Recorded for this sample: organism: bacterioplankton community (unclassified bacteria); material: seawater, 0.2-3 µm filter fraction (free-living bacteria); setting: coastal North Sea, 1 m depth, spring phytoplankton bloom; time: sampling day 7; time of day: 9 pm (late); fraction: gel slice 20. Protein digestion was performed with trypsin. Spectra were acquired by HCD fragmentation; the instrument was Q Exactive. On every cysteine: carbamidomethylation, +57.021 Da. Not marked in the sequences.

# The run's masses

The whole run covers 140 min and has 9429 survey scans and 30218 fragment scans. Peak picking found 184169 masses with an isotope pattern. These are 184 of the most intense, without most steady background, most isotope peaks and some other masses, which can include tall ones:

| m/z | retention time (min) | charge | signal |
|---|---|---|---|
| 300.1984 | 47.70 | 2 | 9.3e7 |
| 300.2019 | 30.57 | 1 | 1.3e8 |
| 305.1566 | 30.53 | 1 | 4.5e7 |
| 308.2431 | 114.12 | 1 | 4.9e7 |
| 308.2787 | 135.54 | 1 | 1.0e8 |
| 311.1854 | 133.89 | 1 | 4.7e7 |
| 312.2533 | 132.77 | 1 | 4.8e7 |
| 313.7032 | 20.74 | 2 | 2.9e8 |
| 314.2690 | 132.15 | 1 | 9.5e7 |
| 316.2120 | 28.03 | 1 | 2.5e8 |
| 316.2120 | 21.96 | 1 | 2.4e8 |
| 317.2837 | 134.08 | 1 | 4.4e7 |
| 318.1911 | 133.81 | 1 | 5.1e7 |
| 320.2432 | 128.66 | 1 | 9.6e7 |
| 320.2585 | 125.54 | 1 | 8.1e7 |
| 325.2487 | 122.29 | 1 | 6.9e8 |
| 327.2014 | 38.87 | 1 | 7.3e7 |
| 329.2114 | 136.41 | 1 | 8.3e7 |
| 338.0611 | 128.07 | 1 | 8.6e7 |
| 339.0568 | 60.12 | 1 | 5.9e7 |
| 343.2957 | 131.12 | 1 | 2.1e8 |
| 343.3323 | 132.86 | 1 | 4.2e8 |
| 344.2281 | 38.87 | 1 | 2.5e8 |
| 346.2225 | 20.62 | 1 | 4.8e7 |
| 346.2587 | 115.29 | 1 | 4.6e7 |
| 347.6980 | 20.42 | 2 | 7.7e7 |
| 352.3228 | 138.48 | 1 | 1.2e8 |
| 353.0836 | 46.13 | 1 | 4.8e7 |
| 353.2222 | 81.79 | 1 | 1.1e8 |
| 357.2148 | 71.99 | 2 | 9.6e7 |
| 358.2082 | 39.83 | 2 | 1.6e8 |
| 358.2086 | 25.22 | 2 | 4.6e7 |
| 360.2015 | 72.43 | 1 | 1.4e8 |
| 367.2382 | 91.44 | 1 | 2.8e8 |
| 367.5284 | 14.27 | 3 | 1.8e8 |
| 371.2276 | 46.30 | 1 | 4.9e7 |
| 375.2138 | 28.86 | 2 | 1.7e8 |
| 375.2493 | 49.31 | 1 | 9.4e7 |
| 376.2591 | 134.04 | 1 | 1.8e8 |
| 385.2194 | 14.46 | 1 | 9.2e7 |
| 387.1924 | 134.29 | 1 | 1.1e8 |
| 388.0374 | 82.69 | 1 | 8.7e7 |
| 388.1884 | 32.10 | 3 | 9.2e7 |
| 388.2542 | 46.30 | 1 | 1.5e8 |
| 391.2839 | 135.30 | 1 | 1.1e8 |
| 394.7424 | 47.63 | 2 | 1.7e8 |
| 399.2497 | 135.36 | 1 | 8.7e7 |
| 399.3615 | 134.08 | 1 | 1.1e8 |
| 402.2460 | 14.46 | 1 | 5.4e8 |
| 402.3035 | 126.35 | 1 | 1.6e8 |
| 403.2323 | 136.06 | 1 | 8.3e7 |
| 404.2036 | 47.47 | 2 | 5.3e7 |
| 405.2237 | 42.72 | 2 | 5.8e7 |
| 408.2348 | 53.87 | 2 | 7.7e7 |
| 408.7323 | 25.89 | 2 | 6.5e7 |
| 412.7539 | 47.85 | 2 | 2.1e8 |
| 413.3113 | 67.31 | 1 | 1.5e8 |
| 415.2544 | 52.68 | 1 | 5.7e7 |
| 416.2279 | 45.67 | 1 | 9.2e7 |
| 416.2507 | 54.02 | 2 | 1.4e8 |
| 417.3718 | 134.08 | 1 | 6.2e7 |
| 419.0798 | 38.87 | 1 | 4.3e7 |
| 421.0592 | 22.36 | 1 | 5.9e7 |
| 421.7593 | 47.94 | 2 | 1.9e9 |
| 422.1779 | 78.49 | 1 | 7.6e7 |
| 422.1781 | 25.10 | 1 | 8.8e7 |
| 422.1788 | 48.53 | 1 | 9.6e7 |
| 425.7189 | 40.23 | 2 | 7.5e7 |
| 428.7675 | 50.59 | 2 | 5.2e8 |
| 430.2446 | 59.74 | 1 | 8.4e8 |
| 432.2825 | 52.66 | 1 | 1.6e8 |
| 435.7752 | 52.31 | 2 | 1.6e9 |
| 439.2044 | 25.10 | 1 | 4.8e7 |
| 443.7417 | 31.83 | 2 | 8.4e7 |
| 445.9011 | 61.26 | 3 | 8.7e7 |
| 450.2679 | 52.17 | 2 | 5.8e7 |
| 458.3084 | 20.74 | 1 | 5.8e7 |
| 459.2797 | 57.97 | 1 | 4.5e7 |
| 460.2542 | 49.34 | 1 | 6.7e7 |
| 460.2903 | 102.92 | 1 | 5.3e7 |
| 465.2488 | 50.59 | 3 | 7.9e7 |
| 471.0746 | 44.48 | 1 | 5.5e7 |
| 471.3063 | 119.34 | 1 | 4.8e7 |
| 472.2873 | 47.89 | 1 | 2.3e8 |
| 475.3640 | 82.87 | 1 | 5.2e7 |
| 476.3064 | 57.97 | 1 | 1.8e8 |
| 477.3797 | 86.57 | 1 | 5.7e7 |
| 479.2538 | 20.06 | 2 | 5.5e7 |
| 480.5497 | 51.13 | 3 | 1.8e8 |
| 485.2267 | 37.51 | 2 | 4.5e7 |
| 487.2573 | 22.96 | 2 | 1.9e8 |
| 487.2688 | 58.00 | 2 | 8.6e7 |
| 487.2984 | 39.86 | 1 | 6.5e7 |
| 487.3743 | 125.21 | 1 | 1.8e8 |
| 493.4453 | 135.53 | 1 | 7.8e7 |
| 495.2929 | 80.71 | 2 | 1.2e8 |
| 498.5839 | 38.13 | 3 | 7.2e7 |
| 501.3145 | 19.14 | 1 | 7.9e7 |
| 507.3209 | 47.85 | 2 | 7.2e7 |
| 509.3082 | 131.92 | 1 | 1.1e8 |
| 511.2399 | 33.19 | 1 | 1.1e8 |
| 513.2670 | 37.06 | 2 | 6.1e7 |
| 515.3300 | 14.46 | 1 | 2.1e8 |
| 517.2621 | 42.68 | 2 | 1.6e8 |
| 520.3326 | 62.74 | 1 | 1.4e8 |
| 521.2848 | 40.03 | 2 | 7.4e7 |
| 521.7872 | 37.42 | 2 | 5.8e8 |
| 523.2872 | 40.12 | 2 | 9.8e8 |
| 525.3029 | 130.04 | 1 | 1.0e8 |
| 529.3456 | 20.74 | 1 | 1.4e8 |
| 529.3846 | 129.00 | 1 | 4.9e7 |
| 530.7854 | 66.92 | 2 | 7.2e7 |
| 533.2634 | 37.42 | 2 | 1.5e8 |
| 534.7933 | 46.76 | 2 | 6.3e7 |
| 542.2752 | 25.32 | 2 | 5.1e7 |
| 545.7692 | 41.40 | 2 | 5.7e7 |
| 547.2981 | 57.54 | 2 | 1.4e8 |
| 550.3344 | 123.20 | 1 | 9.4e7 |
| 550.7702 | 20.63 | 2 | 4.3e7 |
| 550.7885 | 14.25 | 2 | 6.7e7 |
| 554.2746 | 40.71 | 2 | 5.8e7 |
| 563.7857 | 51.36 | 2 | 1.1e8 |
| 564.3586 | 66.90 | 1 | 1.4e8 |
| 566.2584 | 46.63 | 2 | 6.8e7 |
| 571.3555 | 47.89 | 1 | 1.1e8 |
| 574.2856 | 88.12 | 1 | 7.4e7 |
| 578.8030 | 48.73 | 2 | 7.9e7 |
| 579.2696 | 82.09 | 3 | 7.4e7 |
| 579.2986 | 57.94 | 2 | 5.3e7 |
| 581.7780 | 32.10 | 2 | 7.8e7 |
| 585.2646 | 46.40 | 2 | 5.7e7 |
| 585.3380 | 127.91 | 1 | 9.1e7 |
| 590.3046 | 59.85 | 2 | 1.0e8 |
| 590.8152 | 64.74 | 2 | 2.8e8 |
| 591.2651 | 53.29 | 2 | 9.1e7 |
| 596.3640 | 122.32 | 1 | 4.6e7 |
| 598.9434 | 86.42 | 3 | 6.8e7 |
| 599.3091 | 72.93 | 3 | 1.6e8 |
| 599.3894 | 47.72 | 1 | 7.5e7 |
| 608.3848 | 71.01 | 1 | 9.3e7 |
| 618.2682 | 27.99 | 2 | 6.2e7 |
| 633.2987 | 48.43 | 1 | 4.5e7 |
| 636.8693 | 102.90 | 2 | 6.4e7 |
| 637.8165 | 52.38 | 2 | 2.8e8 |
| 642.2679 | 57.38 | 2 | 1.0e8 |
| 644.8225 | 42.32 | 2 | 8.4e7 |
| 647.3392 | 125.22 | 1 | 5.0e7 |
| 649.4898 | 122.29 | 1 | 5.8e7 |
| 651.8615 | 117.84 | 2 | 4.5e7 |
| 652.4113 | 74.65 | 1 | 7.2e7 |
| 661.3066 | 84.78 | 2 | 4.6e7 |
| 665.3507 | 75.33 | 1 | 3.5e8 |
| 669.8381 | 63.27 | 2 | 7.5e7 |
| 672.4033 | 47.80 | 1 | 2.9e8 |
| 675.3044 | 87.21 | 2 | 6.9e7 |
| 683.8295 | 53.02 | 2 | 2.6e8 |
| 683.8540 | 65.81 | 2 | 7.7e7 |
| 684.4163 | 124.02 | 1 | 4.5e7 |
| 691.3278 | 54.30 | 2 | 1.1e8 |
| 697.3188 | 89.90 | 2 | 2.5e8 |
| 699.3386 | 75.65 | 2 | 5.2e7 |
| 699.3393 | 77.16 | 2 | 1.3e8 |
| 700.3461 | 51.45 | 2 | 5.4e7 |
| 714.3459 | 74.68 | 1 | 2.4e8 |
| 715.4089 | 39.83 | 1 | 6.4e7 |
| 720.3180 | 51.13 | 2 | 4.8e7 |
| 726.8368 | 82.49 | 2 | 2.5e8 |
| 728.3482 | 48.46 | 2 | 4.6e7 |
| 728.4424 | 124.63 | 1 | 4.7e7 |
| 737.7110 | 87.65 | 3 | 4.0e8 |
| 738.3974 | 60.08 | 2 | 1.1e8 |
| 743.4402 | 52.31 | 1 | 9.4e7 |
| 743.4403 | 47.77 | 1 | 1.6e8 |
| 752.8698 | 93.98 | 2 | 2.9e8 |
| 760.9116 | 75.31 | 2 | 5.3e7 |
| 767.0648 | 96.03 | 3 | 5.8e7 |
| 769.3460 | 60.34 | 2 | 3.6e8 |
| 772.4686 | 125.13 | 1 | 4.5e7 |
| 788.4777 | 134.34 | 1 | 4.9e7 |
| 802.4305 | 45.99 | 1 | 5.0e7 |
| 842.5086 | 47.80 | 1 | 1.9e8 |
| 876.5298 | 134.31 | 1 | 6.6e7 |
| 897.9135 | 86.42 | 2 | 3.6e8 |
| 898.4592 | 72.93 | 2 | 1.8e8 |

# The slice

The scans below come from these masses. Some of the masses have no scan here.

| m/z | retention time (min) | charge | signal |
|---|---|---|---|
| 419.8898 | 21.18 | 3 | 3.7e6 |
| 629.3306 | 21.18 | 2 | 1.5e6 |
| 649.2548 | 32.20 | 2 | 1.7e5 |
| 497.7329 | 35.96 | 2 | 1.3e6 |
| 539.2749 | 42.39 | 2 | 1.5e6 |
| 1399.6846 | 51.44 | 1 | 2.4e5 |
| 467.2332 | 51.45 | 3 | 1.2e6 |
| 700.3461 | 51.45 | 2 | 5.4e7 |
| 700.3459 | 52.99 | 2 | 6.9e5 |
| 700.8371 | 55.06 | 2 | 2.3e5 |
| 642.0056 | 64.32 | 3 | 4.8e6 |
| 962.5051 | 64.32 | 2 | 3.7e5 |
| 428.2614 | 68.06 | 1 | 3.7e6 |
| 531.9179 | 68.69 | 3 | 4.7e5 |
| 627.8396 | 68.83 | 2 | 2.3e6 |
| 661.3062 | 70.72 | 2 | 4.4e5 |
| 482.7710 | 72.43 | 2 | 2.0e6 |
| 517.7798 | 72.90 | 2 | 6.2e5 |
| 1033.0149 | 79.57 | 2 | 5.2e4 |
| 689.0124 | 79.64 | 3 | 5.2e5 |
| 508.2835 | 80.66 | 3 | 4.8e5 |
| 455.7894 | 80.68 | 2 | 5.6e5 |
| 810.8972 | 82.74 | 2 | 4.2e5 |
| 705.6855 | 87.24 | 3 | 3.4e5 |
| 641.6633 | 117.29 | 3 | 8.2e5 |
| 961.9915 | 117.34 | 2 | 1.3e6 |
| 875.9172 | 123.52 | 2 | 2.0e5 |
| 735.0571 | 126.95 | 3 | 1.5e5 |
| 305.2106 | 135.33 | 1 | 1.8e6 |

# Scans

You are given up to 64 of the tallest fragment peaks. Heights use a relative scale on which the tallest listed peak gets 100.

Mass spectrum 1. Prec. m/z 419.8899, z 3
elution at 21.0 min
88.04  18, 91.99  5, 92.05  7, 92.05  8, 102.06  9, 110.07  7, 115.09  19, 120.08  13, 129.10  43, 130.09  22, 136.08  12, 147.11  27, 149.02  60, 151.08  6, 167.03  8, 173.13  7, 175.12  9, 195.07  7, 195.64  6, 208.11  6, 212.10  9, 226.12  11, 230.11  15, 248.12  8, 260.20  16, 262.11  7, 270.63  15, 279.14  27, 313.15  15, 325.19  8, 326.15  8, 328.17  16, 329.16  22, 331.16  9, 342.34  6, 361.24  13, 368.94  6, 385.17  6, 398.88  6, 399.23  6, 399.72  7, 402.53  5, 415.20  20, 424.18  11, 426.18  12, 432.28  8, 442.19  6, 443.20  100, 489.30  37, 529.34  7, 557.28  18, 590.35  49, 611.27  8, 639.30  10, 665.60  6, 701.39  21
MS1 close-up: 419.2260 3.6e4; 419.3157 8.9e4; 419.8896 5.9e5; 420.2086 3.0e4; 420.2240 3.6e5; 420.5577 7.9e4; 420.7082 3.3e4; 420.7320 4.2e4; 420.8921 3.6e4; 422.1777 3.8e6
Candidate: DGRNPQTGATIK (99%)
Ions assigned:
b4	443.20
y6	590.35
y1-H2O	129.10
y5	489.30
y1	147.11
b3	329.16
y1-NH3	130.09
y7-NH3	701.39
a4	415.20
a1	88.04
internal-GRN	328.17
y2	260.20
b5^2	270.63
internal-QT	230.11
y3	361.24
b4-NH3	426.18
internal-PQ	226.12
internal-TGAT	331.16
internal-NP	212.10
b6-NH3^2	326.15
y4	432.28
y8-NH3^2	399.72
b5-NH3^2	262.11
y8-H2O^2	399.23

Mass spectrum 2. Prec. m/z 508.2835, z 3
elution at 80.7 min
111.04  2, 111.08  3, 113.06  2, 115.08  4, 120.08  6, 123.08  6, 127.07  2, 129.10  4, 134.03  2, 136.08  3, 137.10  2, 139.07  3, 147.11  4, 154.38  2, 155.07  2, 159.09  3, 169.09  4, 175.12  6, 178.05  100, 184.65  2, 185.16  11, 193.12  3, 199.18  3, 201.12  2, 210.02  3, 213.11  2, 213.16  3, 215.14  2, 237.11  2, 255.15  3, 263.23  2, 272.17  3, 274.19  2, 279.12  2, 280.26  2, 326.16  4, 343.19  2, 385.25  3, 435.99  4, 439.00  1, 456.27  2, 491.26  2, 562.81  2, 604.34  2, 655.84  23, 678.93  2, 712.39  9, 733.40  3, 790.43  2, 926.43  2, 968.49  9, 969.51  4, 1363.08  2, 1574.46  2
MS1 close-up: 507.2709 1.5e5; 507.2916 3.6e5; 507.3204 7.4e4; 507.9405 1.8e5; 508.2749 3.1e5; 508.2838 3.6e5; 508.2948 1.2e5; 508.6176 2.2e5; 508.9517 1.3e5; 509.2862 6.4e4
Candidate: VLWRPVEEELPR (99%)
Ions assigned:
y10^2	655.84
a2	185.16
y11^2	712.39
y8	968.49
y1	175.12
y2	272.17
y2-NH3	255.15
imm. W	159.09
b2	213.16
y3	385.25
internal-LWR	456.27
y9^2	562.81

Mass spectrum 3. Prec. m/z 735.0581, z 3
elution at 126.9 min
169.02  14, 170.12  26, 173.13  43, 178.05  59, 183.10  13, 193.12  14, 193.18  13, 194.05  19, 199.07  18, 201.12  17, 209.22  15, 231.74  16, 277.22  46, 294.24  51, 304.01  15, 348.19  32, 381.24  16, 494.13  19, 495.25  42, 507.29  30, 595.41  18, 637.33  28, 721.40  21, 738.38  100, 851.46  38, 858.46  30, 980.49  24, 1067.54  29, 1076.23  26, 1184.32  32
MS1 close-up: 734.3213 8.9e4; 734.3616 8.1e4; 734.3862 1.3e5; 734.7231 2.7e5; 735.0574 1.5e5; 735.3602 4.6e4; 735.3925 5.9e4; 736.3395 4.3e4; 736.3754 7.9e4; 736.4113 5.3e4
Candidate: TVGAAM(ox)VLVLYSEITAAFGSGK as its M+2 isotope (90%)
Ions assigned:
y8	738.38
a2	173.13
y5	495.25
y9	851.46
y4	348.19
b9	858.46
y11	1067.54
y7	637.33
y10	980.49
b2	201.12

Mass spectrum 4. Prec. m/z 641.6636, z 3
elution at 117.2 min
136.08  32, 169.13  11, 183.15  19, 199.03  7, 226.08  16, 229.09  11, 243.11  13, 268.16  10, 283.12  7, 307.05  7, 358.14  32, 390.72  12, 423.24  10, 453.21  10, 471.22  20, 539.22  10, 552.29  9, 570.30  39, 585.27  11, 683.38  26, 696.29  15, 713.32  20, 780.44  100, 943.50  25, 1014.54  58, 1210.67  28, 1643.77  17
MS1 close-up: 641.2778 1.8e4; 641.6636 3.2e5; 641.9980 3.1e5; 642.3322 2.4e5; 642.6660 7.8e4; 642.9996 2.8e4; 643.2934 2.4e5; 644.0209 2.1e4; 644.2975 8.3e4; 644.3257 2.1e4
Candidate: (ac)-SNNINQPVAYPIFTFR (99%)
Ions assigned:
y6	780.44
y8	1014.54
y4	570.30
b3	358.14
imm. Y	136.08
y10	1210.67
y5	683.38
y7	943.50
b4	471.22
b6	713.32
b2-H2O	226.08
b6-NH3	696.29
internal-NQ	243.11
y6^2	390.72
internal-NN	229.09
b4-H2O	453.21
y3	423.24
internal-PVA	268.16
y4-H2O	552.29

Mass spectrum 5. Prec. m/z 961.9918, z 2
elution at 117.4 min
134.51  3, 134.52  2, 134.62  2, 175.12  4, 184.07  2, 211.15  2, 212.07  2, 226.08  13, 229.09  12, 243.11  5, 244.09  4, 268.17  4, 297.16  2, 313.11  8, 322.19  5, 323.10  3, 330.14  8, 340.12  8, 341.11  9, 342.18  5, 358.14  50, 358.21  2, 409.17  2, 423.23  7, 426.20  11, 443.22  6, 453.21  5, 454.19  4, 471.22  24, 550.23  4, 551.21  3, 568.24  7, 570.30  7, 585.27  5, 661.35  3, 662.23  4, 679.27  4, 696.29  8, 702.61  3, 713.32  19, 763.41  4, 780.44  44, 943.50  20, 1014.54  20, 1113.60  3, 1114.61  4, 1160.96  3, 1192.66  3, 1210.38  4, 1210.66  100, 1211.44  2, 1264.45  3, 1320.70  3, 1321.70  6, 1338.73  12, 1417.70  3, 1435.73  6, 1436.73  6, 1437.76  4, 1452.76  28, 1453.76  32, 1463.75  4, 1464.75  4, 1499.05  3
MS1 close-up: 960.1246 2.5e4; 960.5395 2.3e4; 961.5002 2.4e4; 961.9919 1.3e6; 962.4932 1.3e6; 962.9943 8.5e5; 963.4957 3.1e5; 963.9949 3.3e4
The same neutral mass as scan 4, at another charge and at about the same time. Shared peaks include scan 4's b4, b6, y3, y4, y6, y7, y8 and y10.
Candidate: (ac)-SNNINQPVAYPIFTFR (99%)
Ions assigned:
y10	1210.66
b3	358.14
y6	780.44
y12+i	1453.76
y12	1452.76
b4	471.22
y7	943.50
y8	1014.54
b6	713.32
b2-H2O	226.08
internal-NN	229.09
y11	1338.73
b3-NH3	341.11
a3	330.14
b3-H2O	340.12
b6-NH3	696.29
y3	423.23
b5-NH3	568.24
y4	570.30
y12-NH3+i	1436.73
y12-NH3	1435.73
y11-NH3	1321.70
a4	443.22
y2	322.19
internal-NQ	243.11
internal-NNI	342.18
b4-H2O	453.21
b5	585.27
b4-NH3	454.19
y1	175.12
b2	244.09
y6-NH3	763.41
internal-PVA	268.17
y11-NH3^2	661.35
y10-H2O	1192.66
y9	1113.60
y11-H2O	1320.70

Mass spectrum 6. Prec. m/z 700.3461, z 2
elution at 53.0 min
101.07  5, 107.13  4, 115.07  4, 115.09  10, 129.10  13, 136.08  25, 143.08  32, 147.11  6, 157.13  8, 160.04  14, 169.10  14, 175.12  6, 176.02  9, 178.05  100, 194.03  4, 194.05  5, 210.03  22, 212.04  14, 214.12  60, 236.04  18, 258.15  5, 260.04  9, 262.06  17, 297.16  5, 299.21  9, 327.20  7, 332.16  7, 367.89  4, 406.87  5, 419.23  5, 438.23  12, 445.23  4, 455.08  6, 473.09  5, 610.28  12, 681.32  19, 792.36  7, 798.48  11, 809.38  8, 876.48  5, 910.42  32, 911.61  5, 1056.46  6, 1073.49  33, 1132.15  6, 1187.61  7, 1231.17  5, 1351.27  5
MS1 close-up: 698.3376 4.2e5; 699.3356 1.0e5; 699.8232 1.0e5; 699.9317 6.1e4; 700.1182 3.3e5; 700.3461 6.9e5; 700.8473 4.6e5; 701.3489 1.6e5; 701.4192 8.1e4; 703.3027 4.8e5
Candidate: AAALYTQAGDYQK (99%)
Ions assigned:
b3	214.12
y9	1073.49
y8	910.42
b2	143.08
imm. Y	136.08
y6	681.32
y1-H2O	129.10
y3	438.23
y5	610.28
a2	115.09
a4	299.21
y7	809.38
y6-H2O^2	332.16
b4	327.20
y7-NH3	792.36
y1	147.11
y9-NH3	1056.46
internal-AALY	419.23
y2-NH3	258.15
imm. Q	101.07

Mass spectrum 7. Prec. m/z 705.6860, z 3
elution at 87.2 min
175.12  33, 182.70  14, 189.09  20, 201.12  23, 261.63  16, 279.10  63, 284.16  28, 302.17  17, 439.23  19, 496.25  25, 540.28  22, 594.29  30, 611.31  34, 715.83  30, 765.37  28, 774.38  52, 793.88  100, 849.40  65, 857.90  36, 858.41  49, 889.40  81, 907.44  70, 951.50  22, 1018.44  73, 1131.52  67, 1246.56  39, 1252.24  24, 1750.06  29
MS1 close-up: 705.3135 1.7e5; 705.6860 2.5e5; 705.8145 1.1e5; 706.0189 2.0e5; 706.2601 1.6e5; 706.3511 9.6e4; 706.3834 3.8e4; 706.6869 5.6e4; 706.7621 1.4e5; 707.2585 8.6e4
Candidate: TSIVQGVQDAEDRLNEANR (90%)
Ions assigned:
y14^2	793.88
y16^2	907.44
y15-NH3^2	849.40
y15^2	857.90
y1	175.12
y12^2	715.83
y10^2	594.29
b3-H2O	284.16
y13^2	765.37
internal-SI	201.12
b2	189.09
b3	302.17

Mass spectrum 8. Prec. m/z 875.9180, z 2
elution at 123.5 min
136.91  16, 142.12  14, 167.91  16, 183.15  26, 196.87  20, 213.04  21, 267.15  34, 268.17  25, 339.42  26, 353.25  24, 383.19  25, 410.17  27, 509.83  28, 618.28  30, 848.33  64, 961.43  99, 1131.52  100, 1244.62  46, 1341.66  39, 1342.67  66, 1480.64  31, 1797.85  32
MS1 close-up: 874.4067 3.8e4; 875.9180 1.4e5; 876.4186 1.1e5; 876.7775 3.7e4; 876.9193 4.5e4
Candidate: FFDPLGLLDDADQER (90%)
Ions assigned:
y10	1131.52
y8	961.43
y7	848.33
y11	1244.62
y12	1341.66
a2	267.15
y5	618.28
b3	410.17
internal-DPLG	383.19

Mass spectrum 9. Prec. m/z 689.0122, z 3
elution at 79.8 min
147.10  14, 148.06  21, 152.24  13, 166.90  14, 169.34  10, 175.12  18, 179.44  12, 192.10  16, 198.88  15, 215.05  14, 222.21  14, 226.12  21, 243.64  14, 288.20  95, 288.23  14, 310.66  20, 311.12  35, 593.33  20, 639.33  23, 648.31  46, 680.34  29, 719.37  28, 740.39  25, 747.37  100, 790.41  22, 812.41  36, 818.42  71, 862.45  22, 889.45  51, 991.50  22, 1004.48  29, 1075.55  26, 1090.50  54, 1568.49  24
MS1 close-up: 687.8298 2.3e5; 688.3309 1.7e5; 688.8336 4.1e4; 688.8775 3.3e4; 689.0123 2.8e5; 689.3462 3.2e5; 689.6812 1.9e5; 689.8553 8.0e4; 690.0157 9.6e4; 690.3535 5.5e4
Candidate: AARDAYVAATATYTKSLYE (99%)
Ions assigned:
b7	747.37
b8	818.42
b9	889.45
b6	648.31
b16-H2O^2	812.41
y2	311.12
y8	1004.48
y9	1075.55
y6	740.39
y5	639.33
y1	148.06

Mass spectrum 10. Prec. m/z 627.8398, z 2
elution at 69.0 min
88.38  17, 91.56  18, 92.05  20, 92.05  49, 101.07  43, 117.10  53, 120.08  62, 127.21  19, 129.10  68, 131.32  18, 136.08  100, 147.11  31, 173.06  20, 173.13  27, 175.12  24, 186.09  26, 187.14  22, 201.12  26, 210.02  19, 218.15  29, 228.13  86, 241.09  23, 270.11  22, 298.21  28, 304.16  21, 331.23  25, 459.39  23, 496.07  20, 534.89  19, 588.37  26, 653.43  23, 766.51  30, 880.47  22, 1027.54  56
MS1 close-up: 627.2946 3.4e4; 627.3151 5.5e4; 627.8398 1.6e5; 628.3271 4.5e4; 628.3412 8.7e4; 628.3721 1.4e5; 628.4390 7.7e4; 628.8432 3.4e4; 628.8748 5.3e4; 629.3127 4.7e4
Candidate: VQFYEGTVIAK (99%)
Ions assigned:
imm. Y	136.08
b2	228.13
y1-H2O	129.10
imm. F	120.08
y9	1027.54
imm. Q	101.07
y1	147.11
y2	218.15
y2-NH3	201.12
y6	588.37
y3	331.23
y8	880.47

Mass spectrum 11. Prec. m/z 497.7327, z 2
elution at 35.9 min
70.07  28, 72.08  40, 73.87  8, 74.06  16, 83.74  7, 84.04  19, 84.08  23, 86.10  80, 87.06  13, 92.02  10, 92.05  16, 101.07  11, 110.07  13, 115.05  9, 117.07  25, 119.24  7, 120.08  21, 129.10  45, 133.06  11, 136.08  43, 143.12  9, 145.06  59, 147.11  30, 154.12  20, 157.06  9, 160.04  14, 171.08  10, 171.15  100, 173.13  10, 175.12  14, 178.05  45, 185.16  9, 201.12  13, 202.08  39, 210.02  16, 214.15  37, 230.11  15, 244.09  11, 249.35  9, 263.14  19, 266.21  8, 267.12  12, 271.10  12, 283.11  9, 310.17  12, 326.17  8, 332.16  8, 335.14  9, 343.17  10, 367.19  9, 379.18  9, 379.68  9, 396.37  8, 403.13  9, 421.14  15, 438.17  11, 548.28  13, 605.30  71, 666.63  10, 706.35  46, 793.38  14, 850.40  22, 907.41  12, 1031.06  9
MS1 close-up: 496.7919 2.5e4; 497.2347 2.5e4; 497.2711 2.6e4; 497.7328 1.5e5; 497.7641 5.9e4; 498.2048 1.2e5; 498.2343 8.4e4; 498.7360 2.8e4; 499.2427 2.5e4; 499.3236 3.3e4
Candidate: SGGSTGERPF (99%)
Ions assigned:
y5	605.30
b2	145.06
y6	706.35
b3	202.08
imm. P	70.07
a2	117.07
y8	850.40
imm. F	120.08
imm. E-H2O	84.04
y2	263.14
imm. T	74.06
y7	793.38
y4	548.28
b4-H2O	271.10
y9	907.41
internal-GER	343.17

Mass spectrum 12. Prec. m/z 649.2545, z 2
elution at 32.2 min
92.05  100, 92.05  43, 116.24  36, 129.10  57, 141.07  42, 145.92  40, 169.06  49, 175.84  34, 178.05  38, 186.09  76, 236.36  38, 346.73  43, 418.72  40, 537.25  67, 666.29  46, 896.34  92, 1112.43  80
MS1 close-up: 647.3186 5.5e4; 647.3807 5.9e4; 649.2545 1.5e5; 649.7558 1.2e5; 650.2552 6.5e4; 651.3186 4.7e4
Candidate: GQVMSECEDDK (60%); none of these (40%)
Ions assigned:
y9	1112.43
b2	186.09
y1-H2O	129.10
b2-NH3	169.06

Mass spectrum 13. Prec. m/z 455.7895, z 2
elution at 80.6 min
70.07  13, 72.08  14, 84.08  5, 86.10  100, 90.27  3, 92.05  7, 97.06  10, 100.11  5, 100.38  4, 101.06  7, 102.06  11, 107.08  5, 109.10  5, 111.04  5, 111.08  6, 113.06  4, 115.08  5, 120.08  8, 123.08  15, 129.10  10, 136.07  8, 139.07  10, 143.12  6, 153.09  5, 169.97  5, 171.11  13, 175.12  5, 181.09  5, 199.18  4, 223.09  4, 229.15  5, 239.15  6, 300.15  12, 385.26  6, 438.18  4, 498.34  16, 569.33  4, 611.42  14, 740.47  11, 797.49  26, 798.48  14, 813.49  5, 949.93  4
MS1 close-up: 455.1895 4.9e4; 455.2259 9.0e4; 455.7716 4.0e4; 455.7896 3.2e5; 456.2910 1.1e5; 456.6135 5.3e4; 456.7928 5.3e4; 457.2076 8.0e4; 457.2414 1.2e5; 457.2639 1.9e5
Candidate: LGEILRPL (50%); LGELLRPL (50%)
Ions assigned, assuming the first:
imm. L/I	86.10
y7	797.49
y4	498.34
y5	611.42
imm. P	70.07
b2	171.11
b3	300.15
y6	740.47
imm. E	102.06
a2	143.12
y3	385.26
y2	229.15

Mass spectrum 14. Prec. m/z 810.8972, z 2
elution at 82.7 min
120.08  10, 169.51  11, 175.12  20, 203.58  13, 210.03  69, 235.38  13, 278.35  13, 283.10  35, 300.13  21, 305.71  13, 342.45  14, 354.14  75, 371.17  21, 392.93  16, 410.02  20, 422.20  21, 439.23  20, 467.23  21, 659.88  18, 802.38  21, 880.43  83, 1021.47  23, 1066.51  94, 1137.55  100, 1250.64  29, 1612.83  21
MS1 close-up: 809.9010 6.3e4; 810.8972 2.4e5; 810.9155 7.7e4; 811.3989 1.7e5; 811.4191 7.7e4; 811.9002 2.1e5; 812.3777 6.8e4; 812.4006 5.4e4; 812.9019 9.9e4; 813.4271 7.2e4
Candidate: QGNALAWATSGGQGFR (90%)
Ions assigned:
y11	1137.55
y10	1066.51
y9	880.43
b4-NH3	354.14
b3-NH3	283.10
y12	1250.64
b3	300.13
b4	371.17
precursor-NH3^2	802.38
b5-NH3	467.23
y1	175.12
imm. F	120.08

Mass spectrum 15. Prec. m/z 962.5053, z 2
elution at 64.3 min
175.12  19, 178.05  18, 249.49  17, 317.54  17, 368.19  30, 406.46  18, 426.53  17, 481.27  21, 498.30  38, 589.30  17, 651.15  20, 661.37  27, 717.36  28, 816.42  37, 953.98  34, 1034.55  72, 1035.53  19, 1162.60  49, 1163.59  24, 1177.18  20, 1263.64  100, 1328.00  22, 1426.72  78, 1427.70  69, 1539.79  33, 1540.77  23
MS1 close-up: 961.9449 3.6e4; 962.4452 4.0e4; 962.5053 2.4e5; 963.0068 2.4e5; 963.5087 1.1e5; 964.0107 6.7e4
Candidate: KAANLYTQAFVQNTQAR (99%)
Ions assigned:
y11	1263.64
y12	1426.72
y9	1034.55
y10	1162.60
b5	498.30
y7	816.42
precursor-NH3^2	953.98
y13	1539.79
b4-NH3	368.19
y6	717.36
b6	661.37
b5-NH3	481.27
y1	175.12
y5	589.30

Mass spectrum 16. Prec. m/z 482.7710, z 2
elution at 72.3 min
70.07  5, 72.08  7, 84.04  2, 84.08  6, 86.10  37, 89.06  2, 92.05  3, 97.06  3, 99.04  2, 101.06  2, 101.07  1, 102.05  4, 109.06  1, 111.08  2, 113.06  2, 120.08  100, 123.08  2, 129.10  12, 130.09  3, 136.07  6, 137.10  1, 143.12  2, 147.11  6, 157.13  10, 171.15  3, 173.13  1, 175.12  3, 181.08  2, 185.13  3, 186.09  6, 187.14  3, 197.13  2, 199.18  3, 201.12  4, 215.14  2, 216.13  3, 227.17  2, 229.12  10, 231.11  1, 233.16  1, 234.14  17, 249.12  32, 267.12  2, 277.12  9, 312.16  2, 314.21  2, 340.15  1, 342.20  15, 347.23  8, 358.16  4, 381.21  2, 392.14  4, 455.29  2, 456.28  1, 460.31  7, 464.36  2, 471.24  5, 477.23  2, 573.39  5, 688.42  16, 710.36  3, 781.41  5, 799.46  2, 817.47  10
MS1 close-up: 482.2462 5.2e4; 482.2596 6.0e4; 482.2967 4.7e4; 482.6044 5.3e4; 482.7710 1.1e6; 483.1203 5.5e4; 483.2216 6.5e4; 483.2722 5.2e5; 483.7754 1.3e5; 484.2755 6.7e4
Candidate: FEDLIISK (99%)
Ions assigned:
imm. F	120.08
imm. L/I	86.10
a2	249.12
y2	234.14
y6	688.42
internal-DLI	342.20
y1-H2O	129.10
internal-DL	229.12
y7	817.47
b2	277.12
y3	347.23
y4	460.31
y1	147.11
imm. K-NH3	84.08
internal-EDLI	471.24
y5	573.39
imm. E	102.05
internal-EDL	358.16
b3	392.14
internal-IS	201.12
internal-LI-CO	199.18
y1-NH3	130.09
y2-H2O	216.13
internal-DLII	455.29
internal-LI	227.17
y7-H2O	799.46
imm. E-H2O	84.04
internal-IIS	314.21
internal-IS-CO	173.13
internal-EDL-H2O	340.15

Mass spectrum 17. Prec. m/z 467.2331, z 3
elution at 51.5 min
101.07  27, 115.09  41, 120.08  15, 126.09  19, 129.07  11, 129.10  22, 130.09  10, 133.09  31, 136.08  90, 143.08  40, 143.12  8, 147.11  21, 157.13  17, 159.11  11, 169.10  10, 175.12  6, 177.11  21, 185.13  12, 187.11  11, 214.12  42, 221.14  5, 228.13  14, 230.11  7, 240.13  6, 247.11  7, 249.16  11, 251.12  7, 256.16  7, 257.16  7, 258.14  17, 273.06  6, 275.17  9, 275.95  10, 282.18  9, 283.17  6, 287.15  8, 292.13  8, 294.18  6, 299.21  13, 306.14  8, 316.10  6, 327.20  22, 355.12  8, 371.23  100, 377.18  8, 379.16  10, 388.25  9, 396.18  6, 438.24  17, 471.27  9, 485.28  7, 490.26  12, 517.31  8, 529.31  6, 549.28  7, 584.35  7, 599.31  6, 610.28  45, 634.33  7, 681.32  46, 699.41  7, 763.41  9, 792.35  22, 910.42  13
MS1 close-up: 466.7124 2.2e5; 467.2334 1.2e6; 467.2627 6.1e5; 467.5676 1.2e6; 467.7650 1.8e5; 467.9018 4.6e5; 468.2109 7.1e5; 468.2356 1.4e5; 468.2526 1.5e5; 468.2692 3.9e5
The same neutral mass as scan 6, in a different charge state, but 2 min earlier. Recurring here: that scan's b2, b3, b4, y1, y3, y5, y6 and y8.
Candidate: AAALYTQAGDYQK (99%)
Ions assigned:
imm. Y	136.08
y6	681.32
y5	610.28
b3	214.12
a2	115.09
b2	143.08
imm. Q	101.07
y1-H2O	129.10
b4	327.20
y7-NH3	792.35
y1	147.11
y2-NH3	258.14
y3	438.24
internal-AL-CO	157.13
a4	299.21
y8	910.42
b5	490.26
internal-AL	185.13
internal-AG	129.07
y1-NH3	130.09
y2	275.17
internal-YQ	292.13
internal-TQ	230.11
y2-H2O	257.16
internal-AAL	256.16
y7-H2O^2	396.18

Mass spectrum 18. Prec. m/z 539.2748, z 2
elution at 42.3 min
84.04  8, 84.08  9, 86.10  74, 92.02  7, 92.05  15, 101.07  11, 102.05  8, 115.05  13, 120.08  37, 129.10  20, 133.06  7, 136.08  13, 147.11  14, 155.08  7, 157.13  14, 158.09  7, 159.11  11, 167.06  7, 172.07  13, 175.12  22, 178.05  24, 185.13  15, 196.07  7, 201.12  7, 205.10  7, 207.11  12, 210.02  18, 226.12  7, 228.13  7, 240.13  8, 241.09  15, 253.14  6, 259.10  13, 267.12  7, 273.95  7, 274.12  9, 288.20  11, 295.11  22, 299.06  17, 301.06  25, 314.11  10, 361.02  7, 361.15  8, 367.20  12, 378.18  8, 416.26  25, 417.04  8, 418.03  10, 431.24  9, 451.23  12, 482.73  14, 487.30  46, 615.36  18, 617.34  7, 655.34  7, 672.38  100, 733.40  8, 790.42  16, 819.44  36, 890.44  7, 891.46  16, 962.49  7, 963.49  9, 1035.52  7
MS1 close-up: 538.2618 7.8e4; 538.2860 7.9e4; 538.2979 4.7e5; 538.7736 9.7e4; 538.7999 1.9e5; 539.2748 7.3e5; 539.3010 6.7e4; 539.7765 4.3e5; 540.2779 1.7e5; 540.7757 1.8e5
Candidate: GGGSFGQAGAIR (99%)
Ions assigned:
y7	672.38
imm. L/I	86.10
y5	487.30
imm. F	120.08
y8	819.44
y4	416.26
y1	175.12
y6	615.36
b4-H2O	241.09
internal-AI	185.13
internal-AI-CO	157.13
b2	115.05
b3	172.07
b4	259.10
imm. Q	101.07
y2	288.20
y10	963.49
imm. Q-NH3	84.04
y7-NH3	655.34
y1-NH3	158.09
internal-FG	205.10

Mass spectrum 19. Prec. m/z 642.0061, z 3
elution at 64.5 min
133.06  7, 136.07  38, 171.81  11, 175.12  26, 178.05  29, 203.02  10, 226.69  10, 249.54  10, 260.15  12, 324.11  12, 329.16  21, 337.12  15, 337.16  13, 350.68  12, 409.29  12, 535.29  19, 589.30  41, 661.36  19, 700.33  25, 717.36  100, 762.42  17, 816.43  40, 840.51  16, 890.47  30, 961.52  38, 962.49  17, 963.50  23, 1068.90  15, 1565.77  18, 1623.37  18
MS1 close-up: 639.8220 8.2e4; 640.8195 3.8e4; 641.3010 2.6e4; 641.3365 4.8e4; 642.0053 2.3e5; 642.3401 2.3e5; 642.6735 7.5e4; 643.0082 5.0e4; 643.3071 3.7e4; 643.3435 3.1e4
The same neutral mass as scan 15, at another charge and at about the same time. Shared peaks include scan 15's b6, y1, y5, y6 and y7.
Candidate: KAANLYTQAFVQNTQAR (99%)
Ions assigned:
y6	717.36
y5	589.30
y7	816.43
imm. Y	136.07
b8	890.47
y1	175.12
y6-NH3	700.33
y8	963.50
b6	661.36
precursor^2	962.49

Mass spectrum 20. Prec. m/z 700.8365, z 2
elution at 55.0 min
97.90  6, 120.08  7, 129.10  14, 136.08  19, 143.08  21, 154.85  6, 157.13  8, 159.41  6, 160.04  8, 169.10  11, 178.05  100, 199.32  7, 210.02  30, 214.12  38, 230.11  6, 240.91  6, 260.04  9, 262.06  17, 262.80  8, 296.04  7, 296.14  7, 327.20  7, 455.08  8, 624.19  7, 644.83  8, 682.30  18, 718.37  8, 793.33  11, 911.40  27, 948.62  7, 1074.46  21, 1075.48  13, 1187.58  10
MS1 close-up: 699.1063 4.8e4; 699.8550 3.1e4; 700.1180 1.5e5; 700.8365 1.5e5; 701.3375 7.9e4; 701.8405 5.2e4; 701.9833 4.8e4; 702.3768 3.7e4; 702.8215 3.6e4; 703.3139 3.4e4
Compared with scan 6, this peptide measures about 0.98 Da heavier. Shared peaks include that scan's b2, b3 and b4. Moved by the same mass: that scan's y6 to 682.30, y8 to 911.40, y9 to 1074.46.
Candidate: AAALYTQAGDYQ(deam)K (80%); none of these (20%)
Ions assigned:
b3	214.12
y8	911.40
y9	1074.46
b2	143.08
imm. Y	136.08
y6	682.30
y1-H2O	129.10
y7-NH3	793.33
b4	327.20

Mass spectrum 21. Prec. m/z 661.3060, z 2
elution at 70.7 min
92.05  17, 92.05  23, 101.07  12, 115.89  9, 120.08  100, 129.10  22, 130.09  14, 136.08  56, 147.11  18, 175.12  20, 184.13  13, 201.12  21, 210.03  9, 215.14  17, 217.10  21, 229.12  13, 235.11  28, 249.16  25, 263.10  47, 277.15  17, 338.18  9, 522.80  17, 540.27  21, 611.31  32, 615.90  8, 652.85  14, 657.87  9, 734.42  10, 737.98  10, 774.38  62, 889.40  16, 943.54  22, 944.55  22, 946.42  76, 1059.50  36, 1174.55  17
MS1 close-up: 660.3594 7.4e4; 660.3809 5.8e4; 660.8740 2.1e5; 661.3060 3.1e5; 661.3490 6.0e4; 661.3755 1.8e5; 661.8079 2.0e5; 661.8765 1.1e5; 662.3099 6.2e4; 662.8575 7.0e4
Candidate: FDLGDYATTYR (99%)
Ions assigned:
imm. F	120.08
y8	946.42
y6	774.38
imm. Y	136.08
b2	263.10
y9	1059.50
y5	611.31
a2	235.11
y4	540.27
internal-DL-CO	201.12
y1	175.12
y7	889.40
internal-DL	229.12
y2	338.18

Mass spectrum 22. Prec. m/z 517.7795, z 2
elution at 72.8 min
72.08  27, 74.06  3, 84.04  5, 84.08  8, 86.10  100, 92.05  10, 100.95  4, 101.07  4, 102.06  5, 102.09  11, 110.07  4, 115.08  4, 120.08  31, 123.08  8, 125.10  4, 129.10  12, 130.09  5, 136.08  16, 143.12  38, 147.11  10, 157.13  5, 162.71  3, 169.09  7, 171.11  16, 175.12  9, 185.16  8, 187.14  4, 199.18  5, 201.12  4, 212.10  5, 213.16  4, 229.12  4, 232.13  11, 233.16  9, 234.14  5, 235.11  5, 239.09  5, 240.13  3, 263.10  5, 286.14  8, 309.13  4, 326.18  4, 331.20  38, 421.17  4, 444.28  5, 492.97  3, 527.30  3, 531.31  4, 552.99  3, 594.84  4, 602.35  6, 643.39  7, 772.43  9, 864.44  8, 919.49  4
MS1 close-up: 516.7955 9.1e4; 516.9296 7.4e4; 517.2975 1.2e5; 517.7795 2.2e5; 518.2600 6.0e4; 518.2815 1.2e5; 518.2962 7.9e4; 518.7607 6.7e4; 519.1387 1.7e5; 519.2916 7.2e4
Candidate: GLDFASIPSK (99%)
Ions assigned:
imm. L/I	86.10
a2	143.12
y3	331.20
imm. F	120.08
b2	171.11
y1-H2O	129.10
y1	147.11
b3	286.14
imm. K-NH3	84.08
y8	864.44
y6	602.35
internal-DF-CO	235.11
y1-NH3	130.09
internal-DF	263.10
y4	444.28
y2	234.14
internal-SI	201.12
internal-LD	229.12
internal-DFAS	421.17
y5	531.31

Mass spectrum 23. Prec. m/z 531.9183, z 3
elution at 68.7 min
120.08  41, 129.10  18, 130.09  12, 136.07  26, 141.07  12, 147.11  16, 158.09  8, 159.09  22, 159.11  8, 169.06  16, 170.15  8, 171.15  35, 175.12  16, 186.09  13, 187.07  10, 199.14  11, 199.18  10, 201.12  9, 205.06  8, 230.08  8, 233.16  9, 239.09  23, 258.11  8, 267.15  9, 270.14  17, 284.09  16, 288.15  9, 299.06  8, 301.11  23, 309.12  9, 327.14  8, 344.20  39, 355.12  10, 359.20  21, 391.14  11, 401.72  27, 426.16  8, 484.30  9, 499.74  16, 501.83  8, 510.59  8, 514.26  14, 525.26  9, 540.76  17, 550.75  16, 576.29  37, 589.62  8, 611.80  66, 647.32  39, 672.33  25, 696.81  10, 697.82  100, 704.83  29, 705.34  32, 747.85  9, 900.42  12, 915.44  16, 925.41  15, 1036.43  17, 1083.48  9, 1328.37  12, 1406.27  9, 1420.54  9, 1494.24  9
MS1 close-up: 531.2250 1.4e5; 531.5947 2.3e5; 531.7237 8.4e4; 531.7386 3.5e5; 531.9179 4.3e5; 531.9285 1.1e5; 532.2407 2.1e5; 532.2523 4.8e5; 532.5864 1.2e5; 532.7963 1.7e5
Candidate: ANDAAAYDDWVRAR (99%)
Ions assigned:
y10^2	611.80
y11^2	647.32
y5^2	344.20
y9^2	576.29
y12^2+i	705.34
y12^2	704.83
y6^2	401.72
imm. Y	136.07
b3	301.11
imm. W	159.09
y8^2	540.76
y1	175.12
b3-NH3	284.09
b2-NH3	169.06
b2	186.09
y7-NH3	900.42
b4-NH3	355.12
y4-NH3	484.30
a2	158.09
b5-NH3	426.16
internal-DAA	258.11

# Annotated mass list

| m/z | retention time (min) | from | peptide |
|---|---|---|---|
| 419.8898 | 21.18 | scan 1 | DGRNPQTGATIK |
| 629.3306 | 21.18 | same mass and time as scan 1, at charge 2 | DGRNPQTGATIK |
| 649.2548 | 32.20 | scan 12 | GQVMSECEDDK (uncertain) |
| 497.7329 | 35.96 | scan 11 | SGGSTGERPF |
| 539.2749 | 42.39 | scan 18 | GGGSFGQAGAIR |
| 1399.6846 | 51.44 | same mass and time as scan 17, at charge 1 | AAALYTQAGDYQK |
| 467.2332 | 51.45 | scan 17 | AAALYTQAGDYQK |
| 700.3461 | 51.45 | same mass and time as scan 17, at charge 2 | AAALYTQAGDYQK |
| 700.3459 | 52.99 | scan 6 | AAALYTQAGDYQK |
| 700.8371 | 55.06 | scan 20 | AAALYTQAGDYQ(deam)K (uncertain) |
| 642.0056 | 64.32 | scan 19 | KAANLYTQAFVQNTQAR |
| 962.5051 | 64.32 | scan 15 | KAANLYTQAFVQNTQAR |
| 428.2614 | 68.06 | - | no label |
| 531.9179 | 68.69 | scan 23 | ANDAAAYDDWVRAR |
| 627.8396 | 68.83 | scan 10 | VQFYEGTVIAK |
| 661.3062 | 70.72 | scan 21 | FDLGDYATTYR |
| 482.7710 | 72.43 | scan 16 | FEDLIISK |
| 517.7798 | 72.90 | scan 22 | GLDFASIPSK |
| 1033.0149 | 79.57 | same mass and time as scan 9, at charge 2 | AARDAYVAATATYTKSLYE |
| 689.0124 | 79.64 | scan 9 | AARDAYVAATATYTKSLYE |
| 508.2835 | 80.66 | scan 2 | VLWRPVEEELPR |
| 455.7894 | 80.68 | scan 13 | LGEILRPL (I or L uncertain) |
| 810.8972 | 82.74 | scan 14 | QGNALAWATSGGQGFR |
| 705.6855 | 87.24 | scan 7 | TSIVQGVQDAEDRLNEANR |
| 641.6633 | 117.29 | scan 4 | (ac)-SNNINQPVAYPIFTFR |
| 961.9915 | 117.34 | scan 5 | (ac)-SNNINQPVAYPIFTFR |
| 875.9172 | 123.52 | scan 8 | FFDPLGLLDDADQER |
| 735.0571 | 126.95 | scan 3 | TVGAAM(ox)VLVLYSEITAAFGSGK as its M+2 isotope |
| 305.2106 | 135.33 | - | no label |